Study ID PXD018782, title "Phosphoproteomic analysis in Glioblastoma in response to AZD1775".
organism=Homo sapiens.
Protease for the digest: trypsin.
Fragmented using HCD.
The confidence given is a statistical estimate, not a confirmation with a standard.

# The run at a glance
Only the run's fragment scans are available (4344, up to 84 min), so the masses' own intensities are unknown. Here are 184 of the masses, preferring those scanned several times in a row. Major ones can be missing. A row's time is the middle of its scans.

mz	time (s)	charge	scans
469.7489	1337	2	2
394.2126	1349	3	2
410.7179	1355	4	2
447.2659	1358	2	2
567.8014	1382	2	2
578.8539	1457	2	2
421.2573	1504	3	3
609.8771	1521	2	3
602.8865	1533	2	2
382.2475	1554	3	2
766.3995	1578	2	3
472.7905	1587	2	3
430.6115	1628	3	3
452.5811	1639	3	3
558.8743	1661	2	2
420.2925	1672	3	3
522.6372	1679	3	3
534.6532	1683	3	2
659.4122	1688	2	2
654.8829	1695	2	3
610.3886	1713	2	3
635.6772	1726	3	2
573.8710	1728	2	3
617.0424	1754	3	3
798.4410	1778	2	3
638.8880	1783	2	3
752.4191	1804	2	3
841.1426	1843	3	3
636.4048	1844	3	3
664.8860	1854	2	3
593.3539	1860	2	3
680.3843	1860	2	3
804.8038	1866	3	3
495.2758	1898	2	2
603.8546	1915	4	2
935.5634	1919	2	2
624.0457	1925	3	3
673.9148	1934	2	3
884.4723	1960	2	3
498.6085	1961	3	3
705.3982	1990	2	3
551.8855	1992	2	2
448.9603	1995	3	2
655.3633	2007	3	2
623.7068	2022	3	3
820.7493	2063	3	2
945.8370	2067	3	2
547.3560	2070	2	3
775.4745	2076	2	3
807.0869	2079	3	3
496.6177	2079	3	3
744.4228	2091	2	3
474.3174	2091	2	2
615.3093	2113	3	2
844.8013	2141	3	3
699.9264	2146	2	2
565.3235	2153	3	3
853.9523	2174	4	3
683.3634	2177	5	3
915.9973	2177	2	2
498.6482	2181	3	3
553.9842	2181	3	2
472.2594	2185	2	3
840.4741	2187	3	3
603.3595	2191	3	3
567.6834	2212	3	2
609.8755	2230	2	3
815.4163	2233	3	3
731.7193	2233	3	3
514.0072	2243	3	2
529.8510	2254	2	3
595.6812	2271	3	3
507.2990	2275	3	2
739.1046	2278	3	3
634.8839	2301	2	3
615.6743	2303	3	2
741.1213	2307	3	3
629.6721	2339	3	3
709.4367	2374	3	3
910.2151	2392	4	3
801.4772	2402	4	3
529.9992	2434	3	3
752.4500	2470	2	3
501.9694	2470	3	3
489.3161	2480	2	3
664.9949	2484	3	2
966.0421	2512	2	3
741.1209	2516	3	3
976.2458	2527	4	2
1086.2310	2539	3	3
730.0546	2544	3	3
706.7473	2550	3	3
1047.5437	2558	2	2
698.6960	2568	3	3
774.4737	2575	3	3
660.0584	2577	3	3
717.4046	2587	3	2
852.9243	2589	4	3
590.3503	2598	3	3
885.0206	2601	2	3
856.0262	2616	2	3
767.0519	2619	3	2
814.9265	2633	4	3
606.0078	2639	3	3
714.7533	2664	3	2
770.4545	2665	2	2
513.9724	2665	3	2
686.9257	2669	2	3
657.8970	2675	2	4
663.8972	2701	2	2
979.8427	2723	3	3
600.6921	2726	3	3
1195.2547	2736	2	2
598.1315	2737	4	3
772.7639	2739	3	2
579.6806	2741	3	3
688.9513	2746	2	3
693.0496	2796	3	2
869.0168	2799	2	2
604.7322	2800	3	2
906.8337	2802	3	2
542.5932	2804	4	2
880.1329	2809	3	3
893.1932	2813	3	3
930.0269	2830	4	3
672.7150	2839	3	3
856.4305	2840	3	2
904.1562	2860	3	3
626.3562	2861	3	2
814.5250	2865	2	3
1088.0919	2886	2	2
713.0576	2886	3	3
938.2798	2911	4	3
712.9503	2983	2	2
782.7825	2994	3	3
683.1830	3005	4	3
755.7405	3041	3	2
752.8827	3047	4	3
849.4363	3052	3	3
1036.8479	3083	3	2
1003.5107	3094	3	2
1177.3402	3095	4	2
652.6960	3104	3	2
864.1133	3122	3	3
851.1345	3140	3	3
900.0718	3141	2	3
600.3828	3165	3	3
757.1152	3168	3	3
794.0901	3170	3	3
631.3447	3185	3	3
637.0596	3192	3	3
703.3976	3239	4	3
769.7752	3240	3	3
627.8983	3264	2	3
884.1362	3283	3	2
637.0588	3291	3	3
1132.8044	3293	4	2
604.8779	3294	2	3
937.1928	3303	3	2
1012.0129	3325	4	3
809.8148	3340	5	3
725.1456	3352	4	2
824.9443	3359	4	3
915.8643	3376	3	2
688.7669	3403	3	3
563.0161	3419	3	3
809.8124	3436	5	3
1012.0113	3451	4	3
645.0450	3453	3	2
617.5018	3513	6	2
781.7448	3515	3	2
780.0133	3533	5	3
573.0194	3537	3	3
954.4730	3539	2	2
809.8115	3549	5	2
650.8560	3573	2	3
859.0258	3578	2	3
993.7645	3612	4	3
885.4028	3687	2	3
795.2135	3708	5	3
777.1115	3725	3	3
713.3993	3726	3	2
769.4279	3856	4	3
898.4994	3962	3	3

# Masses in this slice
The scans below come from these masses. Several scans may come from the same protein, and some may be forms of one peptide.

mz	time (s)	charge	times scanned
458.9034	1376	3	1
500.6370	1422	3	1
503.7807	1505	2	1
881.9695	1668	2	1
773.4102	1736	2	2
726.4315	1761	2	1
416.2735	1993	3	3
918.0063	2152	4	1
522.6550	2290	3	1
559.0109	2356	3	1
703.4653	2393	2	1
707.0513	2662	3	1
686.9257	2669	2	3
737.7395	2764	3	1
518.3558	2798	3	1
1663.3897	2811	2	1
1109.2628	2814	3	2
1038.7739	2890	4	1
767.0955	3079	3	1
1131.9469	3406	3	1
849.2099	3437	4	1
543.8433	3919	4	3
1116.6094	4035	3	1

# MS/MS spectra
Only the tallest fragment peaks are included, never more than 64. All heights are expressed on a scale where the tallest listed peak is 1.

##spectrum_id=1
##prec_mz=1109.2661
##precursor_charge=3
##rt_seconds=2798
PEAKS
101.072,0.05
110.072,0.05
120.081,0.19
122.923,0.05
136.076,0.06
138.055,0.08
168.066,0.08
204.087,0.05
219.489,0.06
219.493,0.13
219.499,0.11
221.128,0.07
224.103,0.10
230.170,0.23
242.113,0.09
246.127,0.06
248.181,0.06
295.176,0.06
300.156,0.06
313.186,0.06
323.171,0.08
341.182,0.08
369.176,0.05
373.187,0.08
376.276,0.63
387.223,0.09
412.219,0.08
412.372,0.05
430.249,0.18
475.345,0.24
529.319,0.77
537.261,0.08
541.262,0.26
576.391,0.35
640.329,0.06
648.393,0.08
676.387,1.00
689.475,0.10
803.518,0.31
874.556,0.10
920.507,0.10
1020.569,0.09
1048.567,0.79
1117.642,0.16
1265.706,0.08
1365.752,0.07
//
Sequence: [TMT6plex]-EAVFPFQPGSVAEVC[Carbamidomethyl]ITFDQANLTVK[TMT6plex]
Probability correct: 90%
Source protein: Galectin-1 (LGALS1, P09382)
Peak identities:
ion	m/z
b4	676.387
b7	1048.567
b3	529.319
y1	376.276
y3	576.391
y5	803.518
int. PGSVAE	541.262
y2	475.345
whole tag	230.170
immonium F	120.081
b2	430.249
y8	1117.642
y4	689.475
int. PGS-18	224.103
b6	920.507
y6	874.556
a7	1020.569
int. PGS	242.113
int. PFQ	373.187
int. PGSV	341.182
int. PGSVA	412.219
a4	648.393
y10	1365.752
int. VAE	300.156
immonium Q	101.072

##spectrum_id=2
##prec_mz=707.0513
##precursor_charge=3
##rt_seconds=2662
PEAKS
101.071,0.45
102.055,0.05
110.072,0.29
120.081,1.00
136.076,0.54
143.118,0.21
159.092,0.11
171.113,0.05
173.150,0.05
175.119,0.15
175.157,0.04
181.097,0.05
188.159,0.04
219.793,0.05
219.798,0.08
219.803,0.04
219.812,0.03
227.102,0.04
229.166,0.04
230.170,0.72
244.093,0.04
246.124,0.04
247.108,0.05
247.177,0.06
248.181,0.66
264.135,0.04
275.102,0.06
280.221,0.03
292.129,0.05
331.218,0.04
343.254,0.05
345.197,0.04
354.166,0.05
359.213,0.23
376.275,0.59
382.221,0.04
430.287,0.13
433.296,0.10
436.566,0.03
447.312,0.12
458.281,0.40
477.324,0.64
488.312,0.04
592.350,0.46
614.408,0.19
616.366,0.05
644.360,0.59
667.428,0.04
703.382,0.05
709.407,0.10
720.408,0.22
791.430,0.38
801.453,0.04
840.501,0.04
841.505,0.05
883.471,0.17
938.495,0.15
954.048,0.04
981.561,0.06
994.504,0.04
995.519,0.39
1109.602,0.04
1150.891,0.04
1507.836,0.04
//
Sequence: [TMT6plex]-EVWFFGLQYQDTK[TMT6plex]
Probability correct: 99%
Source protein: Moesin (MSN, P26038)
Peak identities:
ion	m/z
immonium F	120.081
whole tag	230.170
y2	477.324
b3	644.360
y1	376.275
immonium Y	136.076
y3	592.350
immonium Q	101.071
b2	458.281
b6	995.519
b4	791.430
b1	359.213
y4	720.408
int. GL-28	143.118
y5	883.471
b5	938.495
a2	430.287
immonium W	159.092
int. GL	171.113
y4-17	703.382
int. QY	292.129
a3	616.366
immonium E	102.055
int. QY-28	264.135
int. QD	244.093
a1	331.218
y6-17	994.504

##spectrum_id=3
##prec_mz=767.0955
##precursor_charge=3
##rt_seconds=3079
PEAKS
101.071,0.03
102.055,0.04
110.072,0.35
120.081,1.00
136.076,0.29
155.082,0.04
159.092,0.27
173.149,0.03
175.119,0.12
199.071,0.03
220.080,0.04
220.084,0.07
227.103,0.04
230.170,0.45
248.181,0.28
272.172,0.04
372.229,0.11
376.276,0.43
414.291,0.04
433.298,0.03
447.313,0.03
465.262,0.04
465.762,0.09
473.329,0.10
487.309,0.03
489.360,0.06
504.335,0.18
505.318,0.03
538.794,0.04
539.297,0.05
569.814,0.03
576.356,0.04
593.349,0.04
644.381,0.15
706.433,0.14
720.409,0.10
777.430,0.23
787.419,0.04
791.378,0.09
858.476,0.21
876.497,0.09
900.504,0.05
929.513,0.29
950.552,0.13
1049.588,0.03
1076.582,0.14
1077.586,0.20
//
Sequence: [TMT6plex]-VLSDVDAFIAYVGTDQK[TMT6plex]
Probability correct: 99%
Source protein: Exportin-5 (XPO5, Q9HAV4)
Peak identities:
ion	m/z
immonium F	120.081
whole tag	230.170
y1	376.276
b7	929.513
immonium Y	136.076
y5	777.430
b6	858.476
y2	504.335
b4	644.381
b8	1076.582
y4	720.409
y6	876.497
immonium Q	101.071
y2-17	487.309

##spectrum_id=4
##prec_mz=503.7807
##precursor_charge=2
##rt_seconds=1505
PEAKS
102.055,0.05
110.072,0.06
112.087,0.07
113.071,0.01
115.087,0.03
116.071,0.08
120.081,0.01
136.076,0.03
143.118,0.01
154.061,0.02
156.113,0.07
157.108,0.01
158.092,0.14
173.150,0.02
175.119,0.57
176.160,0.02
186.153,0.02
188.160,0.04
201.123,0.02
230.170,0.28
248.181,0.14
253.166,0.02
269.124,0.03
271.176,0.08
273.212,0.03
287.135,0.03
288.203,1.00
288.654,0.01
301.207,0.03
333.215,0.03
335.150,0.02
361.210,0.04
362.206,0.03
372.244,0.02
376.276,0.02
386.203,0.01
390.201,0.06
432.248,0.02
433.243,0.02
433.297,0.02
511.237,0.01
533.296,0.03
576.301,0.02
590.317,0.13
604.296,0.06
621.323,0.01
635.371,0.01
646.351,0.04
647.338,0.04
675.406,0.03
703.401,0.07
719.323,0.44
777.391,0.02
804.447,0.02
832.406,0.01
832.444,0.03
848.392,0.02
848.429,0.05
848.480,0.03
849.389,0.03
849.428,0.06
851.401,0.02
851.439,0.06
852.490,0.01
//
Sequence: [TMT6plex]-MATGLER
Probability correct: 80%
Source protein: Heterogeneous nuclear ribonucleoprotein M (HNRNPM, P52272), if the peptide is right
Peak identities:
ion	m/z
y1	175.119
whole tag	230.170
y1-17	158.092
b4	590.317
immonium R-17	112.087
b5	703.401
immonium E	102.055
b1	361.210
y6	646.351
b3	533.296
a5	675.406
b6	832.444
y2-17	287.135
a1	333.215
b2	432.248
a6	804.447
y1-18	157.108

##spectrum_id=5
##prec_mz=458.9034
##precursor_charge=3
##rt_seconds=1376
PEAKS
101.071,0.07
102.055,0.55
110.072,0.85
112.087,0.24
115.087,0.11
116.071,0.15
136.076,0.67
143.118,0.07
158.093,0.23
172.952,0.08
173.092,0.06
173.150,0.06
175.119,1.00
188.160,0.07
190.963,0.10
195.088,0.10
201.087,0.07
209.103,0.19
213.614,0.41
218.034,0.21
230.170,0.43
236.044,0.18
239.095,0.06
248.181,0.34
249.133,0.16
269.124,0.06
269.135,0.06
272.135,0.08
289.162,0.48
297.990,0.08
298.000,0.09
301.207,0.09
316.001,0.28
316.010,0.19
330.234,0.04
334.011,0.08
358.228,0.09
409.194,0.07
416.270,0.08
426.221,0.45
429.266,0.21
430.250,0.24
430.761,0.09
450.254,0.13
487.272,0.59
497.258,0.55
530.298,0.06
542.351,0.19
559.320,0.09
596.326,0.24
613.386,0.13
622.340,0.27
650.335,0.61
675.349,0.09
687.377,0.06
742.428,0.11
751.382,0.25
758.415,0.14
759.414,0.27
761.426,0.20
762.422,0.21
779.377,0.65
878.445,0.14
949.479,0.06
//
Sequence: [TMT6plex]-AEGYEVAHGGR
Probability correct: 99%
Source protein: Serine/threonine-protein phosphatase 5 (PPP5C, P53041)
Peak identities:
ion	m/z
y1	175.119
immonium H	110.072
immonium Y	136.076
b5	779.377
b4	650.335
b3	487.272
immonium E	102.055
y5	497.258
y3	289.162
y4	426.221
whole tag	230.170
y4(2+)	213.614
a4	622.340
a5	751.382
immonium R-17	112.087
y6	596.326
b2	430.250
y1-17	158.093
int. AH	209.103
y5(2+)	249.133
b6	878.445
int. HG	195.088
b1	301.207
y3-17	272.135
y4-17	409.194
b7	949.479

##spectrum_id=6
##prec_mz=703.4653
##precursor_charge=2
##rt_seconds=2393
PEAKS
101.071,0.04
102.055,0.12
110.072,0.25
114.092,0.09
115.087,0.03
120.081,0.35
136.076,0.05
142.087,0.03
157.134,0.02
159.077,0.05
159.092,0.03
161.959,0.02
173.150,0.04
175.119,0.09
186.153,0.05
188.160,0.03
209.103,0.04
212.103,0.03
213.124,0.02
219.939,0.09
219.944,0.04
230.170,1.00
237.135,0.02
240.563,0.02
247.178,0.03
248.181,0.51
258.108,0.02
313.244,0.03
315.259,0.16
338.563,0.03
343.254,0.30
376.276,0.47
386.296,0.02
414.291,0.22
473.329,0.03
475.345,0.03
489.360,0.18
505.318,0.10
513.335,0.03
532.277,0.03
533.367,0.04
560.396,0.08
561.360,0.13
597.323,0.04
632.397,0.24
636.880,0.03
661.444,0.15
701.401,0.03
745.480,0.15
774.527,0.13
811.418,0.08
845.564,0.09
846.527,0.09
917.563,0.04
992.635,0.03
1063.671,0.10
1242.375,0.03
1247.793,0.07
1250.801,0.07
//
Sequence: [TMT6plex]-IAFAITAIK[TMT6plex]
Probability correct: 99%
Source protein: Small ribosomal subunit protein uS13 (RPS18, P62269)
Peak identities:
ion	m/z
whole tag	230.170
y1	376.276
immonium F	120.081
b1	343.254
b4	632.397
b2	414.291
y2	489.360
a1	315.259
y4	661.444
b5	745.480
b3	561.360
y5	774.527
y8	1063.671
y6	845.564
b6	846.527
y3	560.396
a3	533.367
b7	917.563
y7	992.635
a2	386.296

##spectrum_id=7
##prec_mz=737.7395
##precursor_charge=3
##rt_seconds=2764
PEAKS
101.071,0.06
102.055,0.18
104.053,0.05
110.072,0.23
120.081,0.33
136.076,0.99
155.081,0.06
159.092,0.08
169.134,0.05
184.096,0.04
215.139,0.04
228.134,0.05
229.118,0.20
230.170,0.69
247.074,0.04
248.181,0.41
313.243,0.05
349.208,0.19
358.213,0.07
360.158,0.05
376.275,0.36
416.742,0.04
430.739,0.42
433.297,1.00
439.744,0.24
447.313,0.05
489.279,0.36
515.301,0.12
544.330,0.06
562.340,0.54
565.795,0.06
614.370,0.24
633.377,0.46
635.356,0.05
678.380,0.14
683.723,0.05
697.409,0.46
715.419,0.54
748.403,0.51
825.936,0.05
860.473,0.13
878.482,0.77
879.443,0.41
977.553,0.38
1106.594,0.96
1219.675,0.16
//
Sequence: [TMT6plex]-VGEVTYVELLMDAEGK[TMT6plex]
Probability correct: 99%
Source protein: Heterogeneous nuclear ribonucleoprotein M (HNRNPM, P52272)
Peak identities:
ion	m/z
y2	433.297
immonium Y	136.076
b8	1106.594
b6	878.482
whole tag	230.170
y3	562.340
b5	715.419
y5	748.403
b5-18	697.409
y4	633.377
y6	879.443
b7	977.553
y1	376.275
b4	614.370
int. EV	229.118
immonium E	102.055
b9	1219.675
b6-18	860.473
b3	515.301
int. LLM	358.213
y3-18	544.330
immonium M	104.053
int. LMD	360.158
int. MD	247.074

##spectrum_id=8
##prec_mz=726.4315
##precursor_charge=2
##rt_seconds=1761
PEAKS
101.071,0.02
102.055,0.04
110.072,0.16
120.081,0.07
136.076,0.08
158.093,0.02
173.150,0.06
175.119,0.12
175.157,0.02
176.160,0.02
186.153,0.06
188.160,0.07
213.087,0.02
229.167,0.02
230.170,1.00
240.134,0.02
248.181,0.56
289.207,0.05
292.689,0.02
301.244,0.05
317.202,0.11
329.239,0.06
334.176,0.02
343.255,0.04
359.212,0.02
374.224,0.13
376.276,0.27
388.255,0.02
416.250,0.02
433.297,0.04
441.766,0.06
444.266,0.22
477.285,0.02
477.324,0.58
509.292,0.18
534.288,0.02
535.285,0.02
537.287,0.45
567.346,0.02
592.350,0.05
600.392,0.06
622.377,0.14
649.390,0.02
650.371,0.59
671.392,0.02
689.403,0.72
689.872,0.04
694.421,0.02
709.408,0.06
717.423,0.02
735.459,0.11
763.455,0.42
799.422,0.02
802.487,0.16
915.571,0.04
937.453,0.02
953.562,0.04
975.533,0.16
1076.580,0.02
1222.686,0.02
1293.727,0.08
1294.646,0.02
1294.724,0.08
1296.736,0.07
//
Sequence: [TMT6plex]-SGYLLPDTK[TMT6plex]
Probability correct: 99%
Source protein: Endoplasmin (HSP90B1, P14625)
Peak identities:
ion	m/z
whole tag	230.170
y4	689.403
b4	650.371
y2	477.324
b3	537.287
b5	763.455
y1	376.276
a3	509.292
y5	802.487
b7	975.533
a4	622.377
b2	374.224
b1	317.202
a5	735.459
immonium Y	136.076
y3	592.350
a1	289.207
y6	915.571
precursor-18(2+)	717.423
y4-18	671.392
int. GYL	334.176
int. PD	213.087
b8	1076.580

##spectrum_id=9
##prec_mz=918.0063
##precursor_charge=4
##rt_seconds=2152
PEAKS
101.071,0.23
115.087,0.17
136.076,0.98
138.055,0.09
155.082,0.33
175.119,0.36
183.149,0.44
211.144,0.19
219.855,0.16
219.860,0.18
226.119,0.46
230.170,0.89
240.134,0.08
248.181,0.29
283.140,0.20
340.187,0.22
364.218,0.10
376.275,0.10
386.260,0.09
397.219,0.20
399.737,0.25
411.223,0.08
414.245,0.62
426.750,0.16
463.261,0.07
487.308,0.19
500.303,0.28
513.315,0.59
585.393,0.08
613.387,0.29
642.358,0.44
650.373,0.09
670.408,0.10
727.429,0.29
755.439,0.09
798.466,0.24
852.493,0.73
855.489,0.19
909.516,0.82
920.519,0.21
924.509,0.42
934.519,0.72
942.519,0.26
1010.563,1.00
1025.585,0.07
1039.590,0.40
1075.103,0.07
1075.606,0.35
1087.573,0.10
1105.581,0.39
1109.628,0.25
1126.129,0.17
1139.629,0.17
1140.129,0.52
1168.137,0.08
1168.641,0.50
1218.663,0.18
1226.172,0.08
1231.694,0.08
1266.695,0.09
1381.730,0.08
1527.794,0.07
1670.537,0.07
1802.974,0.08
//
Sequence: [TMT6plex]-GVNIGGAGSYIYEK[TMT6plex]PLAEGPQVTGPIEVPAAR
Probability correct: 99%
Source protein: Cysteine-rich protein 2 (CRIP2, P52943)
Peak identities:
ion	m/z
y10	1010.563
immonium Y	136.076
whole tag	230.170
y9	909.516
y8	852.493
b14(2+)	934.519
y4	414.245
y5	513.315
int. PQ	226.119
int. PL-28	183.149
y6	642.358
b9-18	924.509
b16(2+)	1039.590
b10	1105.581
y1	175.119
int. GP	155.082
b4	613.387
b6	727.429
b3	500.303
b9	942.519
y11	1109.628
b7	798.466
immonium Q	101.071
int. PIE	340.187
y4-17	397.219
int. GPQ	283.140
b8	855.489
int. EK[TMT6plex]	487.308
int. PL	211.144
b11	1218.663
b18(2+)	1139.629
y8(2+)	426.750
b5	670.408
b10-18	1087.573
b2	386.260
int. YEK[TMT6plex]	650.373
y7	755.439
b12	1381.730
y21(2+)	1226.172
int. PLAE	411.223
a4	585.393
int. PAA	240.134
b19(2+)	1168.137
b17(2+)	1075.103

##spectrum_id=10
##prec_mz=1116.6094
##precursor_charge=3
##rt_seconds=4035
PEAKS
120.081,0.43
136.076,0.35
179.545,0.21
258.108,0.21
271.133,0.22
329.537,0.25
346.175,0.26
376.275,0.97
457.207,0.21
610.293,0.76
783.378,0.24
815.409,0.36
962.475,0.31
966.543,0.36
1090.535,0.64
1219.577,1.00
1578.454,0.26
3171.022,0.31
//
Sequence: no confident match

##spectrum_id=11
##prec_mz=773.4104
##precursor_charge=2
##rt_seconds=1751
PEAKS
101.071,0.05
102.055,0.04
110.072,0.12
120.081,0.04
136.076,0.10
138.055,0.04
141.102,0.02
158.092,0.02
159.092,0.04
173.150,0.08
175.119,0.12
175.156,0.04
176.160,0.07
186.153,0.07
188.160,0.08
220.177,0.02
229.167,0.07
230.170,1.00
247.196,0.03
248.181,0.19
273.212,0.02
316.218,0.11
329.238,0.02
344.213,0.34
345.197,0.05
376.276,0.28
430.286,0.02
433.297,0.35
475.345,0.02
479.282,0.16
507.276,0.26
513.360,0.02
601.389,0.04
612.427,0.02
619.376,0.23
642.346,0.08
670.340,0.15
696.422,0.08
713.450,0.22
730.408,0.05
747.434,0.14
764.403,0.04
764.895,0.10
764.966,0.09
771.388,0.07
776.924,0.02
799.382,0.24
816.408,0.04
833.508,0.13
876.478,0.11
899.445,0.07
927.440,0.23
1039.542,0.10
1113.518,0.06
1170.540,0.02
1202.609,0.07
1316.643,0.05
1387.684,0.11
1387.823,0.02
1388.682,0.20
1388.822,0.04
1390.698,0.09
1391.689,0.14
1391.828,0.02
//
Sequence: [TMT6plex]-NYYEQWGK[TMT6plex]
Probability correct: 99%
Source protein: Heterogeneous nuclear ribonucleoproteins A2/B1 (HNRNPA2B1, P22626)
Peak identities:
ion	m/z
whole tag	230.170
y2	433.297
b1	344.213
y1	376.276
b2	507.276
b4	799.382
b5	927.440
y3	619.376
a2	479.282
b3	670.340
y4	747.434
a1	316.218
y5	876.478
precursor-17(2+)	764.895
y6	1039.542
immonium Y	136.076
a3	642.346
y7	1202.609
a5	899.445
a4	771.388
b6	1113.518
y4-17	730.408
immonium Q	101.071
immonium W	159.092
precursor-18(2+)	764.403
immonium E	102.055
b7	1170.540

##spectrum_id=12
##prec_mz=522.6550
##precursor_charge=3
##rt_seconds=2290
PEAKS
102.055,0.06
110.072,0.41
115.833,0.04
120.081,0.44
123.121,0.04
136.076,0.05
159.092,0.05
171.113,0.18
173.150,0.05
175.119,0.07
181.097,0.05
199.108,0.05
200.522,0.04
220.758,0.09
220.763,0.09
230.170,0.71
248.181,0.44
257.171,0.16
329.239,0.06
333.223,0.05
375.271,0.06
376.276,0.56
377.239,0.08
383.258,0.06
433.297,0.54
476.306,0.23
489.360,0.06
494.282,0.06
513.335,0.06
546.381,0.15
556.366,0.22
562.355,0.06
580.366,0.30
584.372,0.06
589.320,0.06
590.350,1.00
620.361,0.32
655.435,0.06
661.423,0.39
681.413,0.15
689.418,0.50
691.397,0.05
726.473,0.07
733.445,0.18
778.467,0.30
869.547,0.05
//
Sequence: [TMT6plex]-FVNVVPTFGK[TMT6plex]
Probability correct: 99%
Source protein: Ubiquitin-like FUBI-ribosomal protein eS30 fusion protein (FAU, P62861)
Peak identities:
ion	m/z
b3	590.350
whole tag	230.170
y1	376.276
y2	433.297
b4	689.418
immonium F	120.081
a4	661.423
y5	778.467
y3	580.366
b2	476.306
int. PT-28	171.113
y4	681.413
b1	377.239
a3	562.355
int. PT-18	181.097
int. PT	199.108

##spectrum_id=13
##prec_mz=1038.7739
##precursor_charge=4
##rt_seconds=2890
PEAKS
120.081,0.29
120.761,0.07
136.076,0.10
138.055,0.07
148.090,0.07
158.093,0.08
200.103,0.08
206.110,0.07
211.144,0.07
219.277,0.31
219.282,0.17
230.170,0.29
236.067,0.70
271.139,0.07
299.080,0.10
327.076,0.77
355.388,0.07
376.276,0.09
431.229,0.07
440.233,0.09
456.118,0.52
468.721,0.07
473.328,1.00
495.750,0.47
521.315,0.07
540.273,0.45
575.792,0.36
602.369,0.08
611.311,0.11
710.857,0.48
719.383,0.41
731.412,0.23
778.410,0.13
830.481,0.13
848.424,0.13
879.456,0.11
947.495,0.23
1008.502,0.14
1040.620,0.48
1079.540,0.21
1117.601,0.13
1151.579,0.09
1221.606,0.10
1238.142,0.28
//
Sequence: [TMT6plex]-ALC[Carbamidomethyl]GFTEAAAQAAYLVGVSDPNSQAGQQGLVEPTQFAR
Probability correct: 60%
Source protein: Talin-1 (TLN1, Q9Y490), if the peptide is right
Peak identities:
ion	m/z
y6	719.383
immonium F	120.081
whole tag	230.170
y8	947.495
b8	1079.540
b7	1008.502
b5	778.410
y7	848.424
y10	1117.601
b6	879.456
b10	1221.606
immonium Y	136.076
y1-17	158.093
int. AAQ	271.139

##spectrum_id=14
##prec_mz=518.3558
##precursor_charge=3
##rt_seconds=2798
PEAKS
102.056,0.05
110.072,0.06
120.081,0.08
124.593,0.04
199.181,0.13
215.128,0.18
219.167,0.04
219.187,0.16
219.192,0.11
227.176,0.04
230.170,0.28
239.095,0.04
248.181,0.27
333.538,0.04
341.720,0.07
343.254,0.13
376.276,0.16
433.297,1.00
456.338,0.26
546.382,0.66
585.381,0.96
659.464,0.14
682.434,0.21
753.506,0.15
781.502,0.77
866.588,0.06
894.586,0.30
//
Sequence: [TMT6plex]-LLEPVLLLGK[TMT6plex]
Probability correct: 99%
Source protein: Small ribosomal subunit protein uS9 (RPS16, P62249)
Peak identities:
ion	m/z
y2	433.297
b3	585.381
b5	781.502
y3	546.382
b6	894.586
whole tag	230.170
b2	456.338
b4	682.434
y1	376.276
a5	753.506
y4	659.464
int. LL-28	199.181
b1	343.254
a6	866.588
immonium E	102.056
int. LL	227.176

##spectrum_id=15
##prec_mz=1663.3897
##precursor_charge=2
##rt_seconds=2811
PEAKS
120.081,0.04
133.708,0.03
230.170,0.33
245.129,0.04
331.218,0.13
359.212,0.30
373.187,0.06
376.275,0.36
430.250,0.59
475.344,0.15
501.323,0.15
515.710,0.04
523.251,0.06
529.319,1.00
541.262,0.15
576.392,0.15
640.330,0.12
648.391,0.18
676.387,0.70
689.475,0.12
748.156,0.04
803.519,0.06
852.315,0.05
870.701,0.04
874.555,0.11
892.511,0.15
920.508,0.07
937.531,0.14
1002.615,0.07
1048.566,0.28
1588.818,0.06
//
Same neutral mass as scan 1, at another charge and at about the same time. Recurring here: scan 1's b6, b7, y1, y2, y3, y4, y5 and y6.
Sequence: [TMT6plex]-EAVFPFQPGSVAEVC[Carbamidomethyl]ITFDQANLTVK[TMT6plex]
Probability correct: 99%
Source protein: Galectin-1 (LGALS1, P09382)
Peak identities:
ion	m/z
b3	529.319
b4	676.387
b2	430.250
y1	376.275
whole tag	230.170
b1	359.212
b7	1048.566
a4	648.391
y2	475.344
a3	501.323
int. PGSVAE	541.262
y3	576.392
a6	892.511
a1	331.218
y4	689.475
y6	874.555
b6	920.508
y7	1002.615
b13	1588.818
y5	803.519
int. PFQ	373.187
immonium F	120.081
int. FP	245.129

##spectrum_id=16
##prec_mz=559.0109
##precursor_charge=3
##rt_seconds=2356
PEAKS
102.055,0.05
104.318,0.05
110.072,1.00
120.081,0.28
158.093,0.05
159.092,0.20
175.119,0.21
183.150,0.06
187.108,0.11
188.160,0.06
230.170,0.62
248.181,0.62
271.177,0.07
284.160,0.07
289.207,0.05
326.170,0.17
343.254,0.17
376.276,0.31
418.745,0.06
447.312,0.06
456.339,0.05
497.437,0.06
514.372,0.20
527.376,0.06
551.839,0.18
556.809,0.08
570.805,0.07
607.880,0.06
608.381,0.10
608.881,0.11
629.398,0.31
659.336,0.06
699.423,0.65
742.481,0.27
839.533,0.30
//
Sequence: [TMT6plex]-LLAGDHPIDLLLR
Probability correct: 99%
Source protein: SPARC-like protein 1 (SPARCL1, Q14515)
Peak identities:
ion	m/z
immonium H	110.072
b5	699.423
whole tag	230.170
y5	629.398
y7	839.533
y6	742.481
y1	175.119
y4	514.372
int. PID	326.170
b1	343.254
y2-17	271.177
b3	527.376
b6(2+)	418.745
b2	456.339
y1-17	158.093

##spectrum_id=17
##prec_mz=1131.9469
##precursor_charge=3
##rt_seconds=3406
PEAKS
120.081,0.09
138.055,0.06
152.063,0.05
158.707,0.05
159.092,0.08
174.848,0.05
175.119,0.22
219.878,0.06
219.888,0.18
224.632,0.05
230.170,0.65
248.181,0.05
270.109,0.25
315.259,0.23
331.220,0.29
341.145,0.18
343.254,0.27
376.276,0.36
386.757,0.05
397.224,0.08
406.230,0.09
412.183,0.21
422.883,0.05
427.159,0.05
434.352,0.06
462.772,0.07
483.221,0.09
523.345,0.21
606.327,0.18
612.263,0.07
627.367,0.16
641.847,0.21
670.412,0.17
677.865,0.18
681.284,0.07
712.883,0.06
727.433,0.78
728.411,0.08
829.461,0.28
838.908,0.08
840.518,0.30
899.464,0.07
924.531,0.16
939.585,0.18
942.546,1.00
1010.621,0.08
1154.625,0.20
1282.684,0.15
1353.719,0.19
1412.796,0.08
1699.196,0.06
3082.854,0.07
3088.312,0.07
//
Sequence: [TMT6plex]-TGPAATTLPDGAAAESLVESSEVAVIGFFK[TMT6plex]
Probability correct: 99%
Source protein: Protein disulfide-isomerase (P4HB, P07237)
Peak identities:
ion	m/z
b8	942.546
y4	727.433
whole tag	230.170
y1	376.276
y5	840.518
b1	331.220
b7	829.461
int. PDG	270.109
int. PDGAA	412.183
y2	523.345
b10	1154.625
b13	1353.719
int. PDGA	341.145
y6	939.585
y3	670.412
b5	627.367
b8-18	924.531
b12	1282.684
int. PDGAAA	483.221
immonium F	120.081
y11	1412.796
y7	1010.621
b6	728.411

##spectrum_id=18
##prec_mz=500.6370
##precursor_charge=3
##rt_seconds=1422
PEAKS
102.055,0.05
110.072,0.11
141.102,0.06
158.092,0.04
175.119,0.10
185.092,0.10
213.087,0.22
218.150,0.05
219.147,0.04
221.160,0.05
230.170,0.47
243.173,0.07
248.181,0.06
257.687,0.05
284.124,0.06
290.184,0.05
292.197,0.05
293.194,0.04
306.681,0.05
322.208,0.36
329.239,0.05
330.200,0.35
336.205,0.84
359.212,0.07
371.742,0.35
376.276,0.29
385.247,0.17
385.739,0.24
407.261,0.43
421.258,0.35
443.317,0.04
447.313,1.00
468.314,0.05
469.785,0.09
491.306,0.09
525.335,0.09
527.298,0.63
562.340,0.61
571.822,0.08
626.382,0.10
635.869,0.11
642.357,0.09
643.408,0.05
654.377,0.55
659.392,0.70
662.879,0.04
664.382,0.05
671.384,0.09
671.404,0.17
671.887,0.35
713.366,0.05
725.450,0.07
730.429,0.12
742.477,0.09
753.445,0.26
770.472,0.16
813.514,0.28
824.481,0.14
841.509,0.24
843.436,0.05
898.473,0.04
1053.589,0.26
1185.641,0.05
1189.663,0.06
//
Sequence: [TMT6plex]-VRGEVAPDAK[TMT6plex]
Probability correct: 99%
Source protein: Galectin-1 (LGALS1, P09382)
Peak identities:
ion	m/z
y2	447.313
b4(2+)	336.205
y4	659.392
b8(2+)	527.298
y3	562.340
b4-17	654.377
whole tag	230.170
y4(2+)	330.200
b6(2+)	421.258
y1	376.276
a6	813.514
b5-17	753.445
b8	1053.589
b6	841.509
b5(2+)	385.739
int. PD	213.087
b4	671.404
b5	770.472
b6-17	824.481
y5	730.429
int. PD-28	185.092
a5	742.477
b7(2+)	469.785
b3-17	525.335
b2(2+)	243.173
int. APD	284.124
a4	643.408
immonium E	102.055
b1	329.239
b2-17	468.314

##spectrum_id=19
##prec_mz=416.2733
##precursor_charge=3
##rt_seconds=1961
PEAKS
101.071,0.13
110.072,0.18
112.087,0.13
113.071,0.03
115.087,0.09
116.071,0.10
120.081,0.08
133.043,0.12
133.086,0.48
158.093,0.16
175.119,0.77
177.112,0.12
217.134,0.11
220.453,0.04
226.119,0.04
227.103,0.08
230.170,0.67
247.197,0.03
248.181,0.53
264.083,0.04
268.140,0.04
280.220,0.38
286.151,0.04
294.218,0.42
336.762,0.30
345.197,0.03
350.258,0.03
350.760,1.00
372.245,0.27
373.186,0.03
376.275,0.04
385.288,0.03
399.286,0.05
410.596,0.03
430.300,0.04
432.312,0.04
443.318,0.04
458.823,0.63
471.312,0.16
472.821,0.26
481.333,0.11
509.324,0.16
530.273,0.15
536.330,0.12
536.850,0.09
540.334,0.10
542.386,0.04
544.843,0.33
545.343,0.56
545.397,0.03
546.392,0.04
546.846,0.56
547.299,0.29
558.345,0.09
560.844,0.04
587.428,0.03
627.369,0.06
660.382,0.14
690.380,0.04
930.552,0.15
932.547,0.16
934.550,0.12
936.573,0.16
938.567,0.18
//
Sequence: unidentified

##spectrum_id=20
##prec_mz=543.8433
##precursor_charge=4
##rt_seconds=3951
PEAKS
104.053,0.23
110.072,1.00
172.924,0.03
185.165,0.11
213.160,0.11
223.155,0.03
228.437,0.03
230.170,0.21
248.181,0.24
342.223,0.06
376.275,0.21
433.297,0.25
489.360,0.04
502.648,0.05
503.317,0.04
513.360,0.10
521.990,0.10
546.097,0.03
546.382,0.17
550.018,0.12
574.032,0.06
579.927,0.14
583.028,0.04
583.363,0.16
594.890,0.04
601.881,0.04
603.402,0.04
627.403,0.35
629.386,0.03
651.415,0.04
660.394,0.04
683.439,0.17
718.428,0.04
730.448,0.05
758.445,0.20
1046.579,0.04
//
Sequence: unknown

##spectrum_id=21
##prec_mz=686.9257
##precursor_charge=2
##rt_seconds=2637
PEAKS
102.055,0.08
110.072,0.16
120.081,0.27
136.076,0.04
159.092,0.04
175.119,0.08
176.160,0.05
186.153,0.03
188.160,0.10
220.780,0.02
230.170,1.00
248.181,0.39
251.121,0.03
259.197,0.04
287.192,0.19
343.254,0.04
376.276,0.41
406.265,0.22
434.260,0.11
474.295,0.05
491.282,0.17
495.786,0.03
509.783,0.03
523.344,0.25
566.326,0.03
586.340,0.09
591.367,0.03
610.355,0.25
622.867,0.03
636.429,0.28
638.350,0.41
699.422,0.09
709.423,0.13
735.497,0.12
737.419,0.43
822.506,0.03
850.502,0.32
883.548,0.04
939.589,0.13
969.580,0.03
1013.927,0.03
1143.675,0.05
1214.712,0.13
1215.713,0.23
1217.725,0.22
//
Sequence: [TMT6plex]-GFGFVLFK[TMT6plex]
Probability correct: 99%
Source protein: Heterogeneous nuclear ribonucleoprotein D0 (HNRNPD, Q14103) (or a close relative)
Peak identities:
ion	m/z
whole tag	230.170
b5	737.419
b4	638.350
y1	376.276
b6	850.502
y3	636.429
immonium F	120.081
y2	523.344
a4	610.355
a2	406.265
b1	287.192
b3	491.282
y6	939.589
a5	709.423
y4	735.497
b2	434.260
a1	259.197
a6	822.506

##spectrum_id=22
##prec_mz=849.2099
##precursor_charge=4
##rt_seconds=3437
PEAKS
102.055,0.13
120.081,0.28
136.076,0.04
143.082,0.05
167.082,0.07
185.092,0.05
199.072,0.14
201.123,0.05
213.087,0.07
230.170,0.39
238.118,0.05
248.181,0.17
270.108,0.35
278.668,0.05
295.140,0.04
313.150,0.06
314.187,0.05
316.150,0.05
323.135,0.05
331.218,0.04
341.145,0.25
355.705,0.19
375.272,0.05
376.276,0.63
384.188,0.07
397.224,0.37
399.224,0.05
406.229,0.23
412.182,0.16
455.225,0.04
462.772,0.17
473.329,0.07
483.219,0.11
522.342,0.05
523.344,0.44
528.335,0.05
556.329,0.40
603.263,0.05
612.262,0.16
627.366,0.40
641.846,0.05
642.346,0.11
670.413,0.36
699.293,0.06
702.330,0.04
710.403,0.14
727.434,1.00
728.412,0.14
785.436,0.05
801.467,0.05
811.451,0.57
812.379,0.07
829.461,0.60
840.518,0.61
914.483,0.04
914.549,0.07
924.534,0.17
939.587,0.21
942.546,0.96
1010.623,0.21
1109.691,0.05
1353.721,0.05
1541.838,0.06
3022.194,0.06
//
The same neutral mass as scan 17, in a different charge state. Shared peaks include scan 17's b13, y1, y2, y3, y4, y5, y6 and y7.
Sequence: [TMT6plex]-TGPAATTLPDGAAAESLVESSEVAVIGFFK[TMT6plex]
Probability correct: 99%
Source protein: Protein disulfide-isomerase (P4HB, P07237)
Peak identities:
ion	m/z
y4	727.434
b8	942.546
y1	376.276
y5	840.518
b7	829.461
b7-18	811.451
y2	523.344
b4	556.329
b5	627.366
whole tag	230.170
y3	670.413
int. PDG	270.108
immonium F	120.081
int. PDGA	341.145
y7	1010.623
y6	939.587
y4-17(2+)	355.705
b8-18	924.534
int. PDGAA	412.182
b6-18	710.403
b6	728.412
immonium E	102.055
int. PDGAAA	483.219
int. PD	213.087
a8	914.549
y12	1541.838
int. AA	143.082
int. PD-28	185.092
a7	801.467
y8	1109.691
b13	1353.721
a4	528.335
int. EVAV	399.224
int. VES	316.150
int. SL	201.123
b1	331.218

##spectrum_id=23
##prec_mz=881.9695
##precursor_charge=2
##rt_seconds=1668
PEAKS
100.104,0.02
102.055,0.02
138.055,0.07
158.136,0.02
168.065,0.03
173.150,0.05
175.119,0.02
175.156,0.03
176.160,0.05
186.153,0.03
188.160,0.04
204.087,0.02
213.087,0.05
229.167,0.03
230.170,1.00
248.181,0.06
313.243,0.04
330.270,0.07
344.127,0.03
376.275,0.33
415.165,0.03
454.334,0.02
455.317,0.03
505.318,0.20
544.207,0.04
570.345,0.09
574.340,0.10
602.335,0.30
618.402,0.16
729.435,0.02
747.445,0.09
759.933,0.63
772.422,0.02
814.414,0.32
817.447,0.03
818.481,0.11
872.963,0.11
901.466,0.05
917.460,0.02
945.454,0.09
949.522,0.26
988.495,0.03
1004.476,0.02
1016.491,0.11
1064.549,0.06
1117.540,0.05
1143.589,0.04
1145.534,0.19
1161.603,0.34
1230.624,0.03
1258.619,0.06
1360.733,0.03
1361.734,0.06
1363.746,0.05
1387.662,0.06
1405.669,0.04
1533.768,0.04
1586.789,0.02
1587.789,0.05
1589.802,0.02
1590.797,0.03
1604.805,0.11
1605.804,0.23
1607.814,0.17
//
Sequence: [Acetyl]-SDK[TMT6plex]PDMAEIEK[TMT6plex]
Probability correct: 99%
Source protein: Thymosin beta-4 (TMSB4X, P62328)
Peak identities:
ion	m/z
whole tag	230.170
y9(2+)	759.933
y8	1161.603
y1	376.275
b5	814.414
b3	602.335
y6	949.522
y2	505.318
b8	1145.534
y3	618.402
b7	1016.491
precursor-18(2+)	872.963
y5	818.481
a3	574.340
b6	945.454
int. DK[TMT6plex]P	570.345
y4	747.445
y7	1064.549
b10	1387.662
b9	1258.619
a8	1117.540
int. PD	213.087
int. PDMAE	544.207
y8-18	1143.589
int. PDM	344.127
y10(2+)	817.447
int. K[TMT6plex]P	455.317
int. PDMA	415.165
a7	988.495
a9	1230.624
a1	102.055
y4-18	729.435
a6	917.460

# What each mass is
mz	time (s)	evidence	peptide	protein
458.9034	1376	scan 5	[TMT6plex]-AEGYEVAHGGR	PPP5C
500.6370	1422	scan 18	[TMT6plex]-VRGEVAPDAK[TMT6plex]	LGALS1
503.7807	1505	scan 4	[TMT6plex]-MATGLER (uncertain)	HNRNPM, if the peptide is right
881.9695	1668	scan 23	[Acetyl]-SDK[TMT6plex]PDMAEIEK[TMT6plex]	TMSB4X
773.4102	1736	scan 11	[TMT6plex]-NYYEQWGK[TMT6plex]	HNRNPA2B1
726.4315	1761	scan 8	[TMT6plex]-SGYLLPDTK[TMT6plex]	HSP90B1
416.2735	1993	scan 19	unlabelled	-
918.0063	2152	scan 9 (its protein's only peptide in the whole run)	[TMT6plex]-GVNIGGAGSYIYEK[TMT6plex]PLAEGPQVTGPIEVPAAR	CRIP2 (rests on one peptide)
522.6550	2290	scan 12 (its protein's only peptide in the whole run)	[TMT6plex]-FVNVVPTFGK[TMT6plex]	FAU (rests on one peptide)
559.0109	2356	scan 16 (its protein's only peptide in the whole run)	[TMT6plex]-LLAGDHPIDLLLR	SPARCL1 (rests on one peptide)
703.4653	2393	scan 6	[TMT6plex]-IAFAITAIK[TMT6plex]	RPS18
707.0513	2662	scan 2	[TMT6plex]-EVWFFGLQYQDTK[TMT6plex]	MSN
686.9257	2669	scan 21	[TMT6plex]-GFGFVLFK[TMT6plex]	HNRNPD (or a close relative)
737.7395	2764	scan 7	[TMT6plex]-VGEVTYVELLMDAEGK[TMT6plex]	HNRNPM
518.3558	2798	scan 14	[TMT6plex]-LLEPVLLLGK[TMT6plex]	RPS16
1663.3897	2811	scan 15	[TMT6plex]-EAVFPFQPGSVAEVC[Carbamidomethyl]ITFDQANLTVK[TMT6plex]	LGALS1
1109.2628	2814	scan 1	[TMT6plex]-EAVFPFQPGSVAEVC[Carbamidomethyl]ITFDQANLTVK[TMT6plex]	LGALS1
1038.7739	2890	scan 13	[TMT6plex]-ALC[Carbamidomethyl]GFTEAAAQAAYLVGVSDPNSQAGQQGLVEPTQFAR (uncertain)	TLN1, if the peptide is right
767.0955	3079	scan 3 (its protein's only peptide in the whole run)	[TMT6plex]-VLSDVDAFIAYVGTDQK[TMT6plex]	XPO5 (rests on one peptide)
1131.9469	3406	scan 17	[TMT6plex]-TGPAATTLPDGAAAESLVESSEVAVIGFFK[TMT6plex]	P4HB
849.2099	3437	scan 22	[TMT6plex]-TGPAATTLPDGAAAESLVESSEVAVIGFFK[TMT6plex]	P4HB
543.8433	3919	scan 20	unlabelled	-
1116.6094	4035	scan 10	unlabelled	-

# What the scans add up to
- Scans 1, 15 and 18: 2 peptides of Galectin-1 (LGALS1, P09382). These scans cover residues 20-29 and 75-100 of its 135 residues.